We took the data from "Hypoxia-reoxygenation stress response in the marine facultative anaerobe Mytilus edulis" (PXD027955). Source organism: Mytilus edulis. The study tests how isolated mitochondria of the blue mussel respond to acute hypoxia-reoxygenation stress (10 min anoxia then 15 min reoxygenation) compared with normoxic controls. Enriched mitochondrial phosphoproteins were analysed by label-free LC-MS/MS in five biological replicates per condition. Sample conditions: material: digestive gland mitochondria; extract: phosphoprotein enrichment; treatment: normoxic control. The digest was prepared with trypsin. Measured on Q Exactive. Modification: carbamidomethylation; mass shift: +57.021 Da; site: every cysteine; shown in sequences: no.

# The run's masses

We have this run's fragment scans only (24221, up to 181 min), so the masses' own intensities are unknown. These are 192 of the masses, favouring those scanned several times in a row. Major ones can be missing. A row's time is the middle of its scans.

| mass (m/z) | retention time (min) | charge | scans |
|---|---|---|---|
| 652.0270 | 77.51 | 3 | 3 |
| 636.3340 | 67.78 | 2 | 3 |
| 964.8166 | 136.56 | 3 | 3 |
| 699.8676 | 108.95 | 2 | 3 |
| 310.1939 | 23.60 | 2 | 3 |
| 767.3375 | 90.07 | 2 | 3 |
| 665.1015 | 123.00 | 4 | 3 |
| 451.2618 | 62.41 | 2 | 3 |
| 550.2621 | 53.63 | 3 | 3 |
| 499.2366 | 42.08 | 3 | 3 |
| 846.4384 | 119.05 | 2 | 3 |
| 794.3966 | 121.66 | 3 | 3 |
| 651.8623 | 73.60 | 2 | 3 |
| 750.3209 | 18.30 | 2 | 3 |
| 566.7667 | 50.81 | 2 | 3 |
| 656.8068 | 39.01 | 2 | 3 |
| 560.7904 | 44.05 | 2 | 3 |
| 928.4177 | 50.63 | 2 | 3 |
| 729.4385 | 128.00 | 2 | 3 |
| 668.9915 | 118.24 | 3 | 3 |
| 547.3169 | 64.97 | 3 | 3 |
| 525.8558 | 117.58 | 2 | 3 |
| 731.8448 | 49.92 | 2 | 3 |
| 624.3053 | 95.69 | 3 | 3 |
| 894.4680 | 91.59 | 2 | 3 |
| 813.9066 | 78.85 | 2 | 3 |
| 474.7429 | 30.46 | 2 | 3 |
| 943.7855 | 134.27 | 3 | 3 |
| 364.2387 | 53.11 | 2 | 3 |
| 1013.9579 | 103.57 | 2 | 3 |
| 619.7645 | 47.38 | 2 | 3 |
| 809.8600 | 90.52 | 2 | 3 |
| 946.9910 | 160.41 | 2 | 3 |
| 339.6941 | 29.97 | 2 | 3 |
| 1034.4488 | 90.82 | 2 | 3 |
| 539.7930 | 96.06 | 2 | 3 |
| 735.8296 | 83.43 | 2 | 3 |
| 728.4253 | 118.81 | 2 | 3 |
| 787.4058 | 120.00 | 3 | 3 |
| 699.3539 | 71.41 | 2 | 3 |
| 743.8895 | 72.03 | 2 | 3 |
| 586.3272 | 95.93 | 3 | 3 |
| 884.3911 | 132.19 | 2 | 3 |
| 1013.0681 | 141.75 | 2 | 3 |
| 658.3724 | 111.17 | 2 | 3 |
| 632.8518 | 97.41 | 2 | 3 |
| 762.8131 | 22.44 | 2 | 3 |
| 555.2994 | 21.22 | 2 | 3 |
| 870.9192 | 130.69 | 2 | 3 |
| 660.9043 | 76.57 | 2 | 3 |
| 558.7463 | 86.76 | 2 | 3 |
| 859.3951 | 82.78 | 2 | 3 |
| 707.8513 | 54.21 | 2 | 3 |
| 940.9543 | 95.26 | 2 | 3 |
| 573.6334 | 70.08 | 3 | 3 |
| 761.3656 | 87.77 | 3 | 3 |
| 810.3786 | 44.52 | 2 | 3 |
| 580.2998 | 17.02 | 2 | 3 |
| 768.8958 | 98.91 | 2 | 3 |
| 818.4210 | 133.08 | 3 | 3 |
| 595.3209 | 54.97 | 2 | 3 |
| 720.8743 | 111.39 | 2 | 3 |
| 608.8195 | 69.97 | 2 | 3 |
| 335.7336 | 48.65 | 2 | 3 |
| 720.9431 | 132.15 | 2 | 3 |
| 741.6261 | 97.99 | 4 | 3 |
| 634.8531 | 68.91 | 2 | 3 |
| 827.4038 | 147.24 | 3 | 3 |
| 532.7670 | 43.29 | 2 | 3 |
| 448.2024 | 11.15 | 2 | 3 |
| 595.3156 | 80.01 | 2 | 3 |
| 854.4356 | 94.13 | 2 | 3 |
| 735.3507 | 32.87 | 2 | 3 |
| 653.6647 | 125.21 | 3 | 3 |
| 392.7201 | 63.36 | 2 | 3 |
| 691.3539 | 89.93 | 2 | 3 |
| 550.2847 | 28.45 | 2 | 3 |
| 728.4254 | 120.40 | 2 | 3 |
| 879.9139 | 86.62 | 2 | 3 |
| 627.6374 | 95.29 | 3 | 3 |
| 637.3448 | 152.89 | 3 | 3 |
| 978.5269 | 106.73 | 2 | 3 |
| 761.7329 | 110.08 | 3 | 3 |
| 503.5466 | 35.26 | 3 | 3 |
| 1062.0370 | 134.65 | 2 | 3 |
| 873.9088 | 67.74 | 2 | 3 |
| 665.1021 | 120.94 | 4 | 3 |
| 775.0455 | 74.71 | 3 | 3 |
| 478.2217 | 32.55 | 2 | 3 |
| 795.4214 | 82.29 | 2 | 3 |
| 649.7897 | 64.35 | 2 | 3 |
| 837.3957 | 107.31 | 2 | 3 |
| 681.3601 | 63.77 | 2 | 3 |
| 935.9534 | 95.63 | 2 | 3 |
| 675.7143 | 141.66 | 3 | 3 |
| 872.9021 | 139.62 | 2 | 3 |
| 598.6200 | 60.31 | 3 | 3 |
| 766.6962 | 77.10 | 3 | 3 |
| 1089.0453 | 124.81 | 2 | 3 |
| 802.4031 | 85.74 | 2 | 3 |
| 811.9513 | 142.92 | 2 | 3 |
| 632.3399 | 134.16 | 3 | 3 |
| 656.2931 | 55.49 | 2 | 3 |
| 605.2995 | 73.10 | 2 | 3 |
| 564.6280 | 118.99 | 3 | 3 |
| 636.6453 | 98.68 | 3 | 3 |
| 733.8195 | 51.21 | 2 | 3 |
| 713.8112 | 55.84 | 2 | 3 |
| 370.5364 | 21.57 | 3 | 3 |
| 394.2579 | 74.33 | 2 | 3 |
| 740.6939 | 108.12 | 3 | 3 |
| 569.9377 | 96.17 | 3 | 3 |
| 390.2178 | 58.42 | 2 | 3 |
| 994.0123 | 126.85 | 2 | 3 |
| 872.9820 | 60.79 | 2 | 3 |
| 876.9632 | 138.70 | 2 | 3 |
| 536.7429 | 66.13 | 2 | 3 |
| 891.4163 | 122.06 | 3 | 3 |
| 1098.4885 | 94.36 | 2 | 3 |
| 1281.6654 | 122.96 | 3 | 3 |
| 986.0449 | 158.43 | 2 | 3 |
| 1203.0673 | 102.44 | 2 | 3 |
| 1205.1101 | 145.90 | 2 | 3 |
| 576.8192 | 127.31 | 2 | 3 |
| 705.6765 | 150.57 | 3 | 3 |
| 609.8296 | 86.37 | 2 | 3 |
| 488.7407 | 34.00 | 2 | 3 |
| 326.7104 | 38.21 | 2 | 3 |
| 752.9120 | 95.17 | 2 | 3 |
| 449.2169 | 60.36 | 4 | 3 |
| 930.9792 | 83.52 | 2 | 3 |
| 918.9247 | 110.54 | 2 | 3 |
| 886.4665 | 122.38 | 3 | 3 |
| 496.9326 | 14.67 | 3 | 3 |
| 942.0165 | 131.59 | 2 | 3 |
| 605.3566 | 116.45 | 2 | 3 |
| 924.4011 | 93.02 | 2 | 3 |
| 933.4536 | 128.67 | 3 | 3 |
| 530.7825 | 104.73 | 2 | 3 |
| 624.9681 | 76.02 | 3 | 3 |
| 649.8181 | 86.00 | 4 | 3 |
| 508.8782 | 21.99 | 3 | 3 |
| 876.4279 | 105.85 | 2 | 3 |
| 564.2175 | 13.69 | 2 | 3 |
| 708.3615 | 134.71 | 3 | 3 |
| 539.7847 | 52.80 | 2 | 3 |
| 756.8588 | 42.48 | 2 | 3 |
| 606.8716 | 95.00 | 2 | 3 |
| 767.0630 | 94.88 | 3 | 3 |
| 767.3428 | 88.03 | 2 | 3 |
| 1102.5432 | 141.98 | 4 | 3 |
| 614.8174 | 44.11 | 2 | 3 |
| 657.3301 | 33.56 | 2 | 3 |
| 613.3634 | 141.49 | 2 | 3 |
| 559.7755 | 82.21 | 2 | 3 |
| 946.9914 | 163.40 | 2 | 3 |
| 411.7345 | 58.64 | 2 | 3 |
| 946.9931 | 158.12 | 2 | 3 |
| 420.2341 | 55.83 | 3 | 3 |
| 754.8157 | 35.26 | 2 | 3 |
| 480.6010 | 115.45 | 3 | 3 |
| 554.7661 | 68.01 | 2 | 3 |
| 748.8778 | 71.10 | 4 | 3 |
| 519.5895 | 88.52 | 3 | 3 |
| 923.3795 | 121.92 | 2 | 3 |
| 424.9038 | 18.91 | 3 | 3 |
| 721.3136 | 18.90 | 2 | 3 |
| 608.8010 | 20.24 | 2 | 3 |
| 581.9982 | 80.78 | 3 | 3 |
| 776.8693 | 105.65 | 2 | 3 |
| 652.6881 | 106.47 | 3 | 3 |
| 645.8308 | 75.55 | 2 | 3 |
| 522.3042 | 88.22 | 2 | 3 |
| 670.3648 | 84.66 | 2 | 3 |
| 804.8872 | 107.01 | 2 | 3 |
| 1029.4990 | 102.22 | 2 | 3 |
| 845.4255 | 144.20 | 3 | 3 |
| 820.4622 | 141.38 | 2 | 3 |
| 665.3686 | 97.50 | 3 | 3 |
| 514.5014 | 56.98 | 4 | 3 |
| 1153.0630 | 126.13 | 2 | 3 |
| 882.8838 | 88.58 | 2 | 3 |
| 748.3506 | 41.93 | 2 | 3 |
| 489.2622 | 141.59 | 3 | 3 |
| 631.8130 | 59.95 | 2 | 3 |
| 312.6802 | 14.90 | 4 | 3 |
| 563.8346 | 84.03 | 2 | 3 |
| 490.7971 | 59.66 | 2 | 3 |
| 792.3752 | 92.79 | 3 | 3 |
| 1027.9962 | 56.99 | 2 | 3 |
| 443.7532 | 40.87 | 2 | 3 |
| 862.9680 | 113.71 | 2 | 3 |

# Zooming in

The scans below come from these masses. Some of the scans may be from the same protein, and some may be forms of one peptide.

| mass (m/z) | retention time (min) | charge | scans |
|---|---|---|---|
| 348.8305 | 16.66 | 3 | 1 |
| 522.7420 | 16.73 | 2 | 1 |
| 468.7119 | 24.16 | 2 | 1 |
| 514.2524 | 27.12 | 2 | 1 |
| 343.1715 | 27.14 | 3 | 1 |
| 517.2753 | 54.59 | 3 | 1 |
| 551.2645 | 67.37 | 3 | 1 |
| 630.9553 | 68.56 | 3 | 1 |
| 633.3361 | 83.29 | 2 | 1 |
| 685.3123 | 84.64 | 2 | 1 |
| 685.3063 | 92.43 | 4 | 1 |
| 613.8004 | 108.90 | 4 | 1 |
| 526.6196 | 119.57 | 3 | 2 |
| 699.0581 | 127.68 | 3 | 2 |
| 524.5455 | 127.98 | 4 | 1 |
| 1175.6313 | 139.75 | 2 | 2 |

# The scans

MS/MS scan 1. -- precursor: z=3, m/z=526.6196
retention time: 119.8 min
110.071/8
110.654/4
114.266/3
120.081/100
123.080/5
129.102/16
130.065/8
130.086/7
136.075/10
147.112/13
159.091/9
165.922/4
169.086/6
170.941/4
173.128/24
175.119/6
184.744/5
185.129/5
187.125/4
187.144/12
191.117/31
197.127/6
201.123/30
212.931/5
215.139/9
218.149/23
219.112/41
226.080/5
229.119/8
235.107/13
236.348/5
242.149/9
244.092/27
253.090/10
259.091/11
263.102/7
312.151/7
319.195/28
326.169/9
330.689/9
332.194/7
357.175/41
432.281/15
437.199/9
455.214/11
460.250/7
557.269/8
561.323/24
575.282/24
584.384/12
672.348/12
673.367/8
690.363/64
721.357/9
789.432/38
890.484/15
Peak labels:
ion	m/z
immonium F	120.08
y6	690.36
internal-IQD	357.18
b2	219.11
y7	789.43
a2	191.12
y2-NH3	201.12
y3	319.20
internal-QD	244.09
y5	561.32
b5	575.28
y2	218.15
y1-H2O	129.10
y8	890.48
y4	432.28
y1	147.11
y6-H2O	672.35
internal-IT-CO	187.14
internal-EE	259.09
internal-IQ	242.15
internal-IT	215.14
b5-H2O	557.27
internal-DI	229.12
b4	460.25
y1-NH3	130.09
b3	332.19
internal-IT-H2O	197.13
internal-AI	185.13
Leading candidate: FAIQDITVEELTAK, high, 99%
From: F-actin cross-linking protein (MEDL_7186, A0A8S3Q5J1)

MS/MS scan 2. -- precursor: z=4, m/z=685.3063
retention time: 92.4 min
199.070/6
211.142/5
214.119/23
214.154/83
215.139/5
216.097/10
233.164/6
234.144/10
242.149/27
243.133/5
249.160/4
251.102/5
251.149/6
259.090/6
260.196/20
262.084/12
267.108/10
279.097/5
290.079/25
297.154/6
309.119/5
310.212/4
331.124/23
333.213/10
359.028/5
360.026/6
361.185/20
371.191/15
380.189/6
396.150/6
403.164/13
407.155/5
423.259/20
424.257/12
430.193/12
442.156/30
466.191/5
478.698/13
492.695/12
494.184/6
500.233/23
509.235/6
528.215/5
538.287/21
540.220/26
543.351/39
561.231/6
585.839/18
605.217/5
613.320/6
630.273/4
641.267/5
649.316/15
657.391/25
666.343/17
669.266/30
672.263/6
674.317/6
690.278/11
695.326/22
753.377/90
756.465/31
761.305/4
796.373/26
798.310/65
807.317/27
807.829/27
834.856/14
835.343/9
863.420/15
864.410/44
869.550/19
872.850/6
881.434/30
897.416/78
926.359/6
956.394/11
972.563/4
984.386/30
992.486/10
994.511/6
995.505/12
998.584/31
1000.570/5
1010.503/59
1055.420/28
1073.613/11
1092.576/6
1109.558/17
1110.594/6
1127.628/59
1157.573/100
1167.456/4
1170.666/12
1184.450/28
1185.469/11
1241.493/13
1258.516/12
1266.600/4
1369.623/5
Peak labels:
ion	m/z
y6	753.38
b6	798.31
y7-NH3	864.41
y7	881.43
b7	984.39
b5	669.27
b9	1184.45
b8	1055.42
b13²⁺	807.32
b4	540.22
b2	290.08
internal-SQD	331.12
y4	538.29
y2	260.20
y3	423.26
y5	666.34
y5-NH3	649.32
y7-H2O	863.42
b3	403.16
b10	1241.49
a2	262.08
b7²⁺	492.70
internal-GKED	430.19
a7	956.39
internal-HEE	396.15
internal-EIHE	509.24
internal-SQDY	494.18
b14²⁺	872.85
y8	994.51
internal-EIH	380.19
y11	1369.62
internal-QDY	407.16
a5	641.27
b8²⁺	528.22
Leading candidate: CEIHEEWAEGKEDMLQSQDYLK, high, 99%
From: F-actin cross-linking protein (MEDL_7186, A0A8S3Q5J1)

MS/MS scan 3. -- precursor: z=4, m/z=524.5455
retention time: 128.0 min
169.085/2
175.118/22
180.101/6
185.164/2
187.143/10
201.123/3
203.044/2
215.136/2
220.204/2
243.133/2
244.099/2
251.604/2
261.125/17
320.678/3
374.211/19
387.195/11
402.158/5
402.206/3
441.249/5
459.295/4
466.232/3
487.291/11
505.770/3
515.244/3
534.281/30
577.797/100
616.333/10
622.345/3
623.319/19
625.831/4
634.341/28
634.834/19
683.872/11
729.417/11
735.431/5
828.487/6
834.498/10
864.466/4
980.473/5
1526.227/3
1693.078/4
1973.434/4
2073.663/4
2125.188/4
Peak labels:
ion	m/z
y10²⁺	577.80
y9²⁺	534.28
y11²⁺	634.34
y1	175.12
y5-NH3	623.32
b3	374.21
b2	261.13
b6	729.42
y12²⁺	683.87
b4	487.29
y3	387.20
b7	828.49
y6-H2O	735.43
y7²⁺	441.25
internal-SGEQ	402.16
a4	459.30
y7-NH3	864.47
y11-NH3²⁺	625.83
y5-H2O	622.35
internal-IS	201.12
y8²⁺	505.77
y5²⁺	320.68
internal-LE-CO	215.14
internal-LE	243.13
Leading candidate: LM[+15.9949]LLLEVISGEQLPRPDR, high, 99%
From: F-actin cross-linking protein (MEDL_7186, A0A8S3Q5J1)

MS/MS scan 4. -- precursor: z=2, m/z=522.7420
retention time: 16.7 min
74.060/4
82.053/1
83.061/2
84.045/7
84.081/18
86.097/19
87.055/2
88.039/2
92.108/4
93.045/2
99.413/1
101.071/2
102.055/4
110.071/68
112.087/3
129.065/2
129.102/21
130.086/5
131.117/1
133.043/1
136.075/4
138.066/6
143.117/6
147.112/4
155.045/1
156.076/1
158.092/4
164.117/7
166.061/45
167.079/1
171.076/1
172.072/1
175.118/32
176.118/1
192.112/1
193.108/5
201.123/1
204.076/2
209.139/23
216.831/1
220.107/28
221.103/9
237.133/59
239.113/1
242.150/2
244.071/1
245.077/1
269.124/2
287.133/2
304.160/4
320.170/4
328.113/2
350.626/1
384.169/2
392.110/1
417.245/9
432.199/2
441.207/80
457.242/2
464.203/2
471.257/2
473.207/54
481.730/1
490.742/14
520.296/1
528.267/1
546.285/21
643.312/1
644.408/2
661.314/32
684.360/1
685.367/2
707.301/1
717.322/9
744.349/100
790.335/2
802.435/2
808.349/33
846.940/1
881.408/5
Peak labels:
ion	m/z
y6-CH4SO	744.35
y7-CH4SO²⁺	441.21
immonium H	110.07
b2	237.13
y7²⁺	473.21
y6	808.35
y5	661.31
y1	175.12
a2	209.14
y4	546.29
immonium L/I	86.10
p-CH4SO²⁺	490.74
y3	417.25
immonium E-H2O	84.05
y7-CH4SO	881.41
immonium E	102.06
y1-NH3	158.09
b3-CH4SO	320.17
y2	304.16
immonium R-NH3	112.09
b3	384.17
y7-H2O²⁺	464.20
y2-NH3	287.13
y6-H2O	790.34
internal-N[+0.9840]E	245.08
internal-M[+15.9949]N[+0.9840]E	392.11
Leading candidate: VHM[+15.9949]N[+0.9840]ELER, high, 99%
From: F-actin cross-linking protein (MEDL_7186, A0A8S3Q5J1)

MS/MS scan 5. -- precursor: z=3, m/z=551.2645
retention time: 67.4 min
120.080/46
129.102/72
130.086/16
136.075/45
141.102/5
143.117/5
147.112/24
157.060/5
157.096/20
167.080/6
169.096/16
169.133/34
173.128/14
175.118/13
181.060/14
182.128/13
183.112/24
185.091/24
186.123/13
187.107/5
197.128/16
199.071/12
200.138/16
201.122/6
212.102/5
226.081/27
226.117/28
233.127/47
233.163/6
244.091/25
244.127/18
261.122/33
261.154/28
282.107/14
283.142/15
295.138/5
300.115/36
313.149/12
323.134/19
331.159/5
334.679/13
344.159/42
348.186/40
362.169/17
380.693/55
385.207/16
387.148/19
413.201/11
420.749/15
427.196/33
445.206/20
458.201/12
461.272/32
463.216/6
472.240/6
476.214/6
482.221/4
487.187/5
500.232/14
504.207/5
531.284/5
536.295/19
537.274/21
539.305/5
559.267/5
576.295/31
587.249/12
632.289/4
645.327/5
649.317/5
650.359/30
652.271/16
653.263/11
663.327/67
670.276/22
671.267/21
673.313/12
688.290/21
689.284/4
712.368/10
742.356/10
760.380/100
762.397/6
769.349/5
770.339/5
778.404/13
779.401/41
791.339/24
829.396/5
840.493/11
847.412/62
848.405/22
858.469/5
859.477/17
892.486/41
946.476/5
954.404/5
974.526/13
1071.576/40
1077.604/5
Peak labels:
ion	m/z
y7	760.38
y1-H2O	129.10
y6	663.33
y8	847.41
y7²⁺	380.69
immonium Y	136.08
internal-PYT-H2O	344.16
y3	348.19
internal-PSD	300.12
y4	461.27
y5	576.30
y2	261.15
b2-H2O	226.08
b2	244.09
y1	147.11
b6-H2O	688.29
b3-H2O	323.13
internal-SPSD	387.15
y2-NH3	244.13
internal-PYT	362.17
y1-NH3	130.09
internal-TVSP	385.21
internal-PSDIS	500.23
internal-PSD-H2O	282.11
a3	313.15
b5-H2O	587.25
internal-PSDI	413.20
a4	476.21
internal-PYTT	463.22
internal-PYTTVS	649.32
y9	946.48
y8-H2O	829.40
y5-NH3	559.27
b4	504.21
y3-NH3	331.16
Leading candidate: ENPYTTVSPSDISNK, high, 99%
From: F-actin cross-linking protein (MEDL_7186, A0A8S3Q5J1)

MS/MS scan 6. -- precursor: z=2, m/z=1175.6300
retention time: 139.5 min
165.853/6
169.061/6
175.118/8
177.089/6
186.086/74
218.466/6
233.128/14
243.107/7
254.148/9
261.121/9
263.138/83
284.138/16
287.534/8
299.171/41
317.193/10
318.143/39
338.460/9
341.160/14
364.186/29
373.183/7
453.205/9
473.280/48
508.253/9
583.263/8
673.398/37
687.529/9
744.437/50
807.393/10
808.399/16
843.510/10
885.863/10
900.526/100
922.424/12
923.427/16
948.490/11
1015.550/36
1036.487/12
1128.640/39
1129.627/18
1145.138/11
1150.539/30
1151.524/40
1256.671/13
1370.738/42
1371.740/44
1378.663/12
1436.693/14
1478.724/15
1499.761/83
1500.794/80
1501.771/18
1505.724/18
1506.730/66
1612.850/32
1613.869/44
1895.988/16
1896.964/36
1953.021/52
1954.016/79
Peak labels:
ion	m/z
y10	900.53
y15	1499.76
y19 isotope	1954.02
b2	186.09
y19	1953.02
y8	744.44
y5	473.28
y14 isotope	1371.74
y14	1370.74
b3	299.17
y12	1128.64
y7	673.40
y11	1015.55
y16	1612.85
internal-PW	284.14
y18	1895.99
internal-GPW	341.16
y13	1256.67
y18²⁺	948.49
y9	843.51
y3	317.19
internal-VGP	254.15
y1	175.12
internal-NQ	243.11
b2-NH3	169.06
Leading candidate: ANIVGPWIENQLDGVASIGVAAR, high, 99%
From: F-actin cross-linking protein (MEDL_7186, A0A8S3Q5J1)

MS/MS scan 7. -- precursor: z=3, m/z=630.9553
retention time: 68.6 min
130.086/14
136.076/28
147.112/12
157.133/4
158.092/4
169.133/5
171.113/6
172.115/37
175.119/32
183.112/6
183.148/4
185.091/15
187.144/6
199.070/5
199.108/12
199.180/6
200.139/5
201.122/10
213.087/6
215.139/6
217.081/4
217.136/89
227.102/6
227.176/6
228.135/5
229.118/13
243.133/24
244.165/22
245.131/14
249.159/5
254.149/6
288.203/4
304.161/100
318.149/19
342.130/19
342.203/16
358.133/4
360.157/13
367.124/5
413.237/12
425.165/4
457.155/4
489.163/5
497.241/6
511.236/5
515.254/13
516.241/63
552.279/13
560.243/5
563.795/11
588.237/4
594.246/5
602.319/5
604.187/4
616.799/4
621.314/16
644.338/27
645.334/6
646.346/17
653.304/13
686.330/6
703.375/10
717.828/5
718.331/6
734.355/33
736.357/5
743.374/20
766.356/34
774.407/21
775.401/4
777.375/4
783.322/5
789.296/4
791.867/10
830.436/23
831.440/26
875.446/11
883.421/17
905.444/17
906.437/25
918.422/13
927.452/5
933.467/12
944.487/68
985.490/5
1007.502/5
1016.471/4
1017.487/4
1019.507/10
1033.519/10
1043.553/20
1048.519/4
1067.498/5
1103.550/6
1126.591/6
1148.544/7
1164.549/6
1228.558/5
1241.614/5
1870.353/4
Peak labels:
ion	m/z
y2	304.16
a2	217.14
y8	944.49
y4	516.24
y13²⁺	766.36
y13-CH4SO²⁺	734.36
y1	175.12
y5	644.34
y7	830.44
y9	1043.55
internal-DPE	342.13
y11-CH4SO²⁺	621.31
b2	245.13
b3	360.16
y11²⁺	653.30
y12²⁺ isotope	718.33
y10-CH4SO	1126.59
internal-PEDM[+15.9949]	489.16
y13³⁺	511.24
y11-CH4SO	1241.61
y12²⁺	717.83
y8-NH3	927.45
internal-DPED	457.16
y1-NH3	158.09
Leading candidate: MLDPEDM[+15.9949]VNSVKPDER, high, 99%
From: F-actin cross-linking protein (MEDL_7186, A0A8S3Q5J1)

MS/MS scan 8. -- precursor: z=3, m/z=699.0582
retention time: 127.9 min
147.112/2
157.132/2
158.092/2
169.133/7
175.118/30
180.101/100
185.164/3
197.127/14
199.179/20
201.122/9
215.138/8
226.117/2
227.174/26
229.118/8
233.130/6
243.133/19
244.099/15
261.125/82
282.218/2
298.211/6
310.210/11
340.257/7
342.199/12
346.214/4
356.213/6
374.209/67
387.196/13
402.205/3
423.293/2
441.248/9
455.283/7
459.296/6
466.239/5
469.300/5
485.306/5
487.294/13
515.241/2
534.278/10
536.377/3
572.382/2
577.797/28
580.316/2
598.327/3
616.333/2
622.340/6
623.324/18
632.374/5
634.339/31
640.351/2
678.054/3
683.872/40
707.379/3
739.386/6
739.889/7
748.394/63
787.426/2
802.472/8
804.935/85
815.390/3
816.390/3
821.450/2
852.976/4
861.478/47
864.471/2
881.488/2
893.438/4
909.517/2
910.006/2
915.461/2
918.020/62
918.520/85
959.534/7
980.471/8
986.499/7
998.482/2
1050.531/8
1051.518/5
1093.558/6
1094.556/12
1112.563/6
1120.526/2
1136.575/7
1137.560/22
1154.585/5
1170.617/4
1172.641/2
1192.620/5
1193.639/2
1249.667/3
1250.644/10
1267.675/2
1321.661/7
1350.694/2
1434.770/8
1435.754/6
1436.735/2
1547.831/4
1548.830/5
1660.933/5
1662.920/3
The same neutral mass as scan 3, at another charge and at about the same time. Recurring here: scan 3's b4, y1, y3, y7²⁺, y9²⁺, y10²⁺, y11²⁺ and y12²⁺.
Peak labels:
ion	m/z
y14²⁺	804.94
y16²⁺ isotope	918.52
b2	261.13
b3	374.21
y13²⁺	748.39
y16²⁺	918.02
y15²⁺	861.48
y12²⁺	683.87
y11²⁺	634.34
y1	175.12
y10²⁺	577.80
internal-LL	227.17
y10-NH3	1137.56
internal-LL-CO	199.18
internal-LE	243.13
y5-NH3	623.32
b2-CH4SO	197.13
b4	487.29
y3	387.20
internal-LEV	342.20
b3-CH4SO	310.21
y9²⁺	534.28
y11-NH3	1250.64
internal-IS	201.12
y7²⁺	441.25
y9-NH3	1050.53
internal-EV	229.12
internal-LE-CO	215.14
y13-H2O²⁺ isotope	739.89
internal-LLEV	455.28
internal-LLL	340.26
y10-H2O	1136.58
y13-H2O²⁺	739.39
y5-H2O	622.34
a2	233.13
a4	459.30
y10	1154.59
internal-LLLE	469.30
internal-PRPD	466.24
a3	346.21
b5-CH4SO	536.38
y11-H2O	1249.67
y5	640.35
y7	881.49
b4-CH4SO	423.29
y7-NH3	864.47
y11	1267.68
y1-NH3	158.09
Leading candidate: LM[+15.9949]LLLEVISGEQLPRPDR, high, 99%
From: F-actin cross-linking protein (MEDL_7186, A0A8S3Q5J1)

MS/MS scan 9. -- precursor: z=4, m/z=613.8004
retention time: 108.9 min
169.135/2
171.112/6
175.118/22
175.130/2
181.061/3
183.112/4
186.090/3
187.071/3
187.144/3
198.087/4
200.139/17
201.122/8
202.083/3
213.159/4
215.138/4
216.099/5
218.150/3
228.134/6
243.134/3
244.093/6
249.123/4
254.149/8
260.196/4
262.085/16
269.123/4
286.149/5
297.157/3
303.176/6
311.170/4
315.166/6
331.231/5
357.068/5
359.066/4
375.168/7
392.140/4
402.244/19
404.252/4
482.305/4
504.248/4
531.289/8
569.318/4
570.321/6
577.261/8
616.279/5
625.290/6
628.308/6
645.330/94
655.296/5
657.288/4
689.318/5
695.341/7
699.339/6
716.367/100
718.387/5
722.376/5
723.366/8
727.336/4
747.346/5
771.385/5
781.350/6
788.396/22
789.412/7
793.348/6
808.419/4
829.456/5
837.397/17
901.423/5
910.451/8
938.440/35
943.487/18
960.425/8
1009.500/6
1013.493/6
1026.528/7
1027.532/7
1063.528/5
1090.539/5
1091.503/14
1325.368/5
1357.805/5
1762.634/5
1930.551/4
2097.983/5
Peak labels:
ion	m/z
y6	716.37
y5	645.33
y1	175.12
y3	402.24
y8	943.49
internal-NL-CO	200.14
internal-M[+15.9949]N	262.09
b3-H2O	254.15
internal-SI	201.12
y4	531.29
internal-IM[+15.9949]N	375.17
y9-CH4SO isotope	1027.53
y9-CH4SO	1026.53
y6-NH3	699.34
internal-NL	228.13
internal-LG	171.11
y5-NH3	628.31
internal-ADK	315.17
y2	303.18
b12²⁺	625.29
internal-NE	244.09
b9	901.42
y7	829.46
b12-H2O²⁺	616.28
internal-NE-CO	216.10
y9	1090.54
y2-NH3	286.15
internal-SI-H2O	183.11
b4-H2O	311.17
internal-TL	215.14
internal-TL-CO	187.14
internal-GE	187.07
internal-NS	202.08
Leading candidate: GTLGEADKEFNSIM[+15.9949]NLANEVQR, high, 98%
From: F-actin cross-linking protein (MEDL_7186, A0A8S3Q5J1)

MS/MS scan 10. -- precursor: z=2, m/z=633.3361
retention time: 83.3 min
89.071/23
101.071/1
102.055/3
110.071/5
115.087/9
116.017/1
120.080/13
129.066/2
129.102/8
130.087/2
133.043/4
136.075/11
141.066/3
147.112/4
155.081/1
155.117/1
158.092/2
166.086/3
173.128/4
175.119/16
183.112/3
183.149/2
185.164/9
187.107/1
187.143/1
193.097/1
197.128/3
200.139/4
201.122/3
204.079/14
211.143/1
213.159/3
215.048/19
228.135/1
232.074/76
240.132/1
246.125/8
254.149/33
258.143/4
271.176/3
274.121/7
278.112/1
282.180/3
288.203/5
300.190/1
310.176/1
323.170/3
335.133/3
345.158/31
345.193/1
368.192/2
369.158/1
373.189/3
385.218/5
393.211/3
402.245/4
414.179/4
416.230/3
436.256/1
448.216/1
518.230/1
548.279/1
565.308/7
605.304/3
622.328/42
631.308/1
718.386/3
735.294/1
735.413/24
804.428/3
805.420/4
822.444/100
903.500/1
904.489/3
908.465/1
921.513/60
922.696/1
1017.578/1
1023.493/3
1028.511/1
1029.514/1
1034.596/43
Peak labels:
ion	m/z
y7	822.44
b2	232.07
y8	921.51
y9	1034.60
y5	622.33
b3	345.16
y6	735.41
y1	175.12
a2	204.08
immonium Y	136.08
internal-LV-CO	185.16
internal-CL-CO	246.13
y4	565.31
internal-CL	274.12
y3-NH3	385.22
y2	288.20
immonium C(cam)	133.04
internal-SL-CO	173.13
internal-NI-CO	200.14
y3	402.25
internal-SLG	258.14
y7-NH3	805.42
internal-SL	201.12
y7-H2O	804.43
y8-NH3	904.49
y5-NH3	605.30
y2-NH3	271.18
internal-GYN	335.13
internal-SL-H2O	183.11
internal-CLV	373.19
internal-LV	213.16
internal-LVS-H2O	282.18
y6-NH3	718.39
y1-NH3	158.09
y4-NH3	548.28
y8-H2O	903.50
internal-LGYN	448.22
internal-YN	278.11
internal-NI	228.14
y9-NH3	1017.58
internal-VS	187.11
internal-LVS	300.19
internal-SLG-H2O	240.13
Leading candidate: ACLVSLGYNIR, high, 99%
From: F-actin cross-linking protein (MEDL_7186, A0A8S3Q5J1)

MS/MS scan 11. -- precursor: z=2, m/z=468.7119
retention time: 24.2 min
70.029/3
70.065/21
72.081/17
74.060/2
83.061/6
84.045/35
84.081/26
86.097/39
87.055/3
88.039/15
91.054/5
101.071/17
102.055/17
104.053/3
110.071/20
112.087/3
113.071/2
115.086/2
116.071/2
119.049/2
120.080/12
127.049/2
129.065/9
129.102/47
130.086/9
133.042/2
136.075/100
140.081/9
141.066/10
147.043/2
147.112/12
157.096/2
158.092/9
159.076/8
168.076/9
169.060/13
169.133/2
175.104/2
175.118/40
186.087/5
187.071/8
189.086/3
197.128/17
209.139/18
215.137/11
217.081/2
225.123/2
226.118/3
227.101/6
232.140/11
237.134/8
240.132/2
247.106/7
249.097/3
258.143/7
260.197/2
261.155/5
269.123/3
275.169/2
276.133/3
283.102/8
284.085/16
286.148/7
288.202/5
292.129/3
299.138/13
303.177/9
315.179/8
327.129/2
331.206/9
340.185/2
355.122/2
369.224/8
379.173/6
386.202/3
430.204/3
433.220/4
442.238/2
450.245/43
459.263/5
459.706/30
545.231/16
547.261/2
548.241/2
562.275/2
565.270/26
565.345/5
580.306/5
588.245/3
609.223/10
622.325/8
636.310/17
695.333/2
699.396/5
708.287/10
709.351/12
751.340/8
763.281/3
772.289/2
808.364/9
Peak labels:
ion	m/z
y3	450.25
y1	175.12
immonium Q-NH3	84.05
p-H2O²⁺	459.71
y4	565.27
a1	101.07
y5	636.31
b3-NH3	284.09
immonium D	88.04
b2-NH3	169.06
immonium F	120.08
y2	303.18
b2-H2O	168.08
a2	158.09
y7	808.36
y6	751.34
b3-H2O	283.10
y2-NH3	286.15
b2	186.09
y3-NH3	433.22
immonium R-NH3	112.09
b4-NH3	355.12
y4-H2O	547.26
y4-NH3	548.24
Leading candidate: QGDADFQR, high, 99%
From: F-actin cross-linking protein (MEDL_7186, A0A8S3Q5J1)

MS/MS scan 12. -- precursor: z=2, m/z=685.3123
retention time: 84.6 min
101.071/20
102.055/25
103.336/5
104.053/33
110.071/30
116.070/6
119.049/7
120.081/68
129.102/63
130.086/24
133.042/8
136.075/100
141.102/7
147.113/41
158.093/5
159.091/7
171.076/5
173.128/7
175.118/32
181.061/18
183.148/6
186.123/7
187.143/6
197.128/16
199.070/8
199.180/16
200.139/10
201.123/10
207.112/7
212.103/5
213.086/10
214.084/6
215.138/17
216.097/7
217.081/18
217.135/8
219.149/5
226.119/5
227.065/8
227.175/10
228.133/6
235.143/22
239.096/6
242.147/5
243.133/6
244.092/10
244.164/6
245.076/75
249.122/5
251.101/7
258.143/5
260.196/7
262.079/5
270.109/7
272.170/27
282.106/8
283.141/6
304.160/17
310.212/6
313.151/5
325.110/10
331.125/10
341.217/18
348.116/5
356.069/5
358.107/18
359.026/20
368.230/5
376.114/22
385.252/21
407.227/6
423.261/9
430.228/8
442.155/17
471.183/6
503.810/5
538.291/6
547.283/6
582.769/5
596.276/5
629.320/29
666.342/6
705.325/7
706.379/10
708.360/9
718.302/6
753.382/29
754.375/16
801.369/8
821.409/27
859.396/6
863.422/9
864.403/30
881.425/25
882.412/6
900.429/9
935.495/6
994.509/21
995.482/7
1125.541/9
Compared with scan 2, this peptide measures about 1368.59 Da lighter. Shared peaks include scan 2's y2, y3, y4, y5, y6, y7 and y8.
Peak labels:
ion	m/z
immonium Y	136.08
b2	245.08
y1-H2O	129.10
y1	147.11
immonium M	104.05
y7-NH3	864.40
y6	753.38
y7	881.43
a1	102.06
y1-NH3	130.09
b3	376.11
y8	994.51
immonium Q	101.07
b3-H2O	358.11
a2	217.08
internal-SQD	331.13
y9	1125.54
y3	423.26
y7-H2O	863.42
b2-H2O	227.07
y2	260.20
y5	666.34
b4-H2O	471.18
y4	538.29
a3	348.12
Leading candidate: EDMLQSQDYLK, fairly high, 90%
From: F-actin cross-linking protein (MEDL_7186, A0A8S3Q5J1)

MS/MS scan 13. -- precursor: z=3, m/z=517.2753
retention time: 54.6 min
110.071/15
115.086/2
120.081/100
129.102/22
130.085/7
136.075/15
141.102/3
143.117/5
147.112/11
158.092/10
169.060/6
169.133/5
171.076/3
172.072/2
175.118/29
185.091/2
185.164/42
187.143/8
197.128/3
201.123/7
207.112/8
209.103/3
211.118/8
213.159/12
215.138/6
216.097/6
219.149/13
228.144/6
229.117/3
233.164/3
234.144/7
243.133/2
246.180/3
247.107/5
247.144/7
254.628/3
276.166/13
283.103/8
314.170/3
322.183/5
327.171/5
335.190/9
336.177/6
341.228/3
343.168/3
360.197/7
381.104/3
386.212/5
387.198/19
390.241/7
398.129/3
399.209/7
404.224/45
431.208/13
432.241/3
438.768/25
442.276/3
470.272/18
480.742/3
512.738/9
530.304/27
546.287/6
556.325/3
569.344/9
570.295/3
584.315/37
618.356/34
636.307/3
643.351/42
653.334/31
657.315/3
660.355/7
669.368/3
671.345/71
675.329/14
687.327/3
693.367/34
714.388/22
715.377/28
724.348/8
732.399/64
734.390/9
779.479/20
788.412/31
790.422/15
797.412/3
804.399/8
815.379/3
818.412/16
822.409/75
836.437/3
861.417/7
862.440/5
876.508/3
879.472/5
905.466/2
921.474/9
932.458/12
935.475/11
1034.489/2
Peak labels:
ion	m/z
immonium F	120.08
b6	671.35
y6	732.40
y3	404.22
a6	643.35
b5	584.32
y5	618.36
b6-H2O	653.33
y1	175.12
y6-NH3	715.38
y6-H2O	714.39
y3-NH3	387.20
b4	470.27
b7	818.41
a7	790.42
y2	276.17
b8	932.46
y1-NH3	158.09
b2-NH3	211.12
internal-TL-CO	187.14
internal-NT	216.10
b6²⁺	336.18
b2	228.14
internal-TL	215.14
y3-H2O	386.21
y7-NH3	862.44
b6-H2O²⁺	327.17
y7	879.47
b3	341.23
a4	442.28
internal-TL-H2O	197.13
internal-LE	243.13
Leading candidate: ARLENSFNTLQTR, high, 99%
From: F-actin cross-linking protein (MEDL_7186, A0A8S3Q5J1)

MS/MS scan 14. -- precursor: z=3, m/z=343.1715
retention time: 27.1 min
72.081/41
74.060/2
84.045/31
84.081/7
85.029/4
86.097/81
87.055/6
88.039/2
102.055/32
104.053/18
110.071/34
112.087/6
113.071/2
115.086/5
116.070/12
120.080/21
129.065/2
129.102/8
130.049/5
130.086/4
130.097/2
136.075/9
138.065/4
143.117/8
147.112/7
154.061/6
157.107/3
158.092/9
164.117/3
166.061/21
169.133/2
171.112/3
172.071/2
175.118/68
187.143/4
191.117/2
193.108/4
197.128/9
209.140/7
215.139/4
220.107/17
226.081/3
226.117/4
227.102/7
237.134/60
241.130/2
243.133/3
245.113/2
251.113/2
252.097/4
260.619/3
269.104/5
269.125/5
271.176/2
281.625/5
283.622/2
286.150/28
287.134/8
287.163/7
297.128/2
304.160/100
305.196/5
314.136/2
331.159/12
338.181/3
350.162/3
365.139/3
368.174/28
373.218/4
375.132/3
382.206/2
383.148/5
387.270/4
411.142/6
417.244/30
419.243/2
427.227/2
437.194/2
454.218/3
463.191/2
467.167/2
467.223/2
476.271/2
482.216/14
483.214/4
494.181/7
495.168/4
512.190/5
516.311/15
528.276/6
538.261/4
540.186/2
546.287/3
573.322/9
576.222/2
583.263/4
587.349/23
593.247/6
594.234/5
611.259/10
Compared with scan 4, the neutral mass is about 16.98 Da lighter. Recurring here: that scan's b2, y1, y2, y3 and y4.
Peak labels:
ion	m/z
y2	304.16
immonium L/I	86.10
y1	175.12
b2	237.13
immonium V	72.08
immonium H	110.07
immonium E	102.06
immonium E-H2O	84.05
y3	417.24
y2-H2O	286.15
b3	368.17
immonium M	104.05
b4	482.22
b5	611.26
y1-NH3	158.09
y2-NH3	287.13
a2	209.14
y4-H2O	528.28
immonium R-NH3	112.09
immonium N	87.06
b5-H2O	593.25
internal-HMN	383.15
internal-HMNE	512.19
b5-NH3	594.23
internal-HM	269.10
internal-EL-CO	215.14
a5	583.26
internal-EL	243.13
y1-H2O	157.11
b3-H2O	350.16
internal-MNE	375.13
y4	546.29
b5-H2O²⁺	297.13
Leading candidate: VHMNELER, high, 99%
From: F-actin cross-linking protein (MEDL_7186, A0A8S3Q5J1)

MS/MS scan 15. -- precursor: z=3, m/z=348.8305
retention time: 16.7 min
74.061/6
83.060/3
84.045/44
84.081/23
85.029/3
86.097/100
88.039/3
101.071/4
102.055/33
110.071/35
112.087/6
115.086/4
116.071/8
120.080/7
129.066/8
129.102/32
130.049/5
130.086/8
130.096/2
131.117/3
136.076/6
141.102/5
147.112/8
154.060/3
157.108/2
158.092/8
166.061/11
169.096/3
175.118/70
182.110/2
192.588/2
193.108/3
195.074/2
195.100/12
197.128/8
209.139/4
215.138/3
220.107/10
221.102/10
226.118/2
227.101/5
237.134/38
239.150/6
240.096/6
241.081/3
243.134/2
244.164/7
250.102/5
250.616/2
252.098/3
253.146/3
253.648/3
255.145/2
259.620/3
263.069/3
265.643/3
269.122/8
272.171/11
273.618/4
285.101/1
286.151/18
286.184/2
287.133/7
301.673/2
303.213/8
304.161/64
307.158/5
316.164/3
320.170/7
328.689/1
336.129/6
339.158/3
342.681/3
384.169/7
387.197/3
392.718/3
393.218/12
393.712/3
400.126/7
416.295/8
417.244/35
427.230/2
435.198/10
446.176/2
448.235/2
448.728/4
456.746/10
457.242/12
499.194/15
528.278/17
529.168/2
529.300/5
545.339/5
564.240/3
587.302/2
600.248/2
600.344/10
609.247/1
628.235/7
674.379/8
Same neutral mass as scan 4, in a different charge state and at about the same time. Shared peaks include that scan's b2, b3, y1, y2 and y3.
Peak labels:
ion	m/z
immonium L/I	86.10
y1	175.12
y2	304.16
immonium E-H2O	84.05
b2	237.13
y3	417.24
immonium H	110.07
immonium E	102.06
y2-H2O	286.15
y4-H2O	528.28
b4	499.19
b4-CH4SO	435.20
y1-NH3	158.09
y2-NH3	287.13
b3	384.17
internal-HM[+15.9949]N[+0.9840]	400.13
b5	628.24
b3-CH4SO	320.17
immonium R-NH3	112.09
b4²⁺	250.10
a2	209.14
internal-M[+15.9949]N[+0.9840]	263.07
b5-CH4SO	564.24
internal-EL-CO	215.14
internal-HM[+15.9949]N[+0.9840]E	529.17
y1-H2O	157.11
b3²⁺	192.59
internal-EL	243.13
internal-HM[+15.9949]	285.10
Leading candidate: VHM[+15.9949]N[+0.9840]ELER, high, 99%
From: F-actin cross-linking protein (MEDL_7186, A0A8S3Q5J1)

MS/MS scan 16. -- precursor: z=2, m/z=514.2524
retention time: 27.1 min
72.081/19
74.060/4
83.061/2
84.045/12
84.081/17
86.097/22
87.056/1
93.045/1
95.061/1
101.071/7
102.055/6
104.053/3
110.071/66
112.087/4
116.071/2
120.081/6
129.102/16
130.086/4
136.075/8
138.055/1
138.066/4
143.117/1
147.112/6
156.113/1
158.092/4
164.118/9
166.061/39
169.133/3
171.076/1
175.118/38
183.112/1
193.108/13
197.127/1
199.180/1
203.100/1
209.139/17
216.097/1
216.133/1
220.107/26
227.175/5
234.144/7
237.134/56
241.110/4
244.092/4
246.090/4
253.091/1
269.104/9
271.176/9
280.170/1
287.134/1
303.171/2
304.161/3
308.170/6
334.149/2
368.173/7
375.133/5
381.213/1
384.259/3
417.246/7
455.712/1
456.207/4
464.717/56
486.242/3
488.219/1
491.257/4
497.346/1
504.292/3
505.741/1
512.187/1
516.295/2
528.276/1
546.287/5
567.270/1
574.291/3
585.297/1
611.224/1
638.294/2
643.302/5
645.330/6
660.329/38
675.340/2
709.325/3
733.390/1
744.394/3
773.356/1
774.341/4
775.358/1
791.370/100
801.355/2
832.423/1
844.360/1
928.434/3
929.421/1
Same neutral mass as scan 14, in a different charge state and at about the same time. The peaks in common include that scan's b2, b3, y1, y2, y3 and y4.
Peak labels:
ion	m/z
y6	791.37
immonium H	110.07
y7²⁺	464.72
b2	237.13
y1	175.12
y5	660.33
immonium L/I	86.10
immonium V	72.08
a2	209.14
immonium E-H2O	84.05
internal-HM	269.10
y3	417.25
b3	368.17
immonium E	102.06
internal-MNE	375.13
y4	546.29
y5-NH3	643.30
y1-NH3	158.09
internal-MN	246.09
internal-HM-CO	241.11
y6-NH3	774.34
y7-NH3²⁺	456.21
immonium R-NH3	112.09
internal-NE	244.09
y2	304.16
immonium M	104.05
y7	928.43
internal-NE-CO	216.10
y2-NH3	287.13
internal-HMNE	512.19
y4-H2O	528.28
p-NH3²⁺	505.74
y7-H2O²⁺	455.71
internal-MNEL	488.22
y6-H2O	773.36
immonium N	87.06
Leading candidate: VHMNELER, high, 99%
From: F-actin cross-linking protein (MEDL_7186, A0A8S3Q5J1)

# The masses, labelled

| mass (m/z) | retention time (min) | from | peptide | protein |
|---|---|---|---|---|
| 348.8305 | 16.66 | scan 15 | VHM[+15.9949]N[+0.9840]ELER | F-actin cross-linking protein (A0A8S3Q5J1) |
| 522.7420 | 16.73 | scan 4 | VHM[+15.9949]N[+0.9840]ELER | F-actin cross-linking protein (A0A8S3Q5J1) |
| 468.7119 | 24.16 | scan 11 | QGDADFQR | F-actin cross-linking protein (A0A8S3Q5J1) |
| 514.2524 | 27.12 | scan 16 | VHMNELER | F-actin cross-linking protein (A0A8S3Q5J1) |
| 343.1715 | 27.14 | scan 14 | VHMNELER | F-actin cross-linking protein (A0A8S3Q5J1) |
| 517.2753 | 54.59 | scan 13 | ARLENSFNTLQTR | F-actin cross-linking protein (A0A8S3Q5J1) |
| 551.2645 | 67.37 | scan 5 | ENPYTTVSPSDISNK | F-actin cross-linking protein (A0A8S3Q5J1) |
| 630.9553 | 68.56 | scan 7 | MLDPEDM[+15.9949]VNSVKPDER | F-actin cross-linking protein (A0A8S3Q5J1) |
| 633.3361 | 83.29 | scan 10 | ACLVSLGYNIR | F-actin cross-linking protein (A0A8S3Q5J1) |
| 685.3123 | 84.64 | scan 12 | EDMLQSQDYLK | F-actin cross-linking protein (A0A8S3Q5J1) |
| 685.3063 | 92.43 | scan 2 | CEIHEEWAEGKEDMLQSQDYLK | F-actin cross-linking protein (A0A8S3Q5J1) |
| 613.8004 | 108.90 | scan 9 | GTLGEADKEFNSIM[+15.9949]NLANEVQR | F-actin cross-linking protein (A0A8S3Q5J1) |
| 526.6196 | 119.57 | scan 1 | FAIQDITVEELTAK | F-actin cross-linking protein (A0A8S3Q5J1) |
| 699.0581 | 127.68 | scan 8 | LM[+15.9949]LLLEVISGEQLPRPDR | F-actin cross-linking protein (A0A8S3Q5J1) |
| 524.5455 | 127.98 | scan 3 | LM[+15.9949]LLLEVISGEQLPRPDR | F-actin cross-linking protein (A0A8S3Q5J1) |
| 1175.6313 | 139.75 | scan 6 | ANIVGPWIENQLDGVASIGVAAR | F-actin cross-linking protein (A0A8S3Q5J1) |

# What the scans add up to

- Scans 1, 2, 3, 4, 5, 6, 7, 8, 9, 10, 11, 12, 13, 14, 15 and 16: 12 peptides of F-actin cross-linking protein (MEDL_7186, A0A8S3Q5J1). These scans cover residues 62-79, 131-144, 218-233, 329-341, 400-421, 553-574, 585-599, 635-657, 679-686, 769-779 and 783-790 of its 888 residues.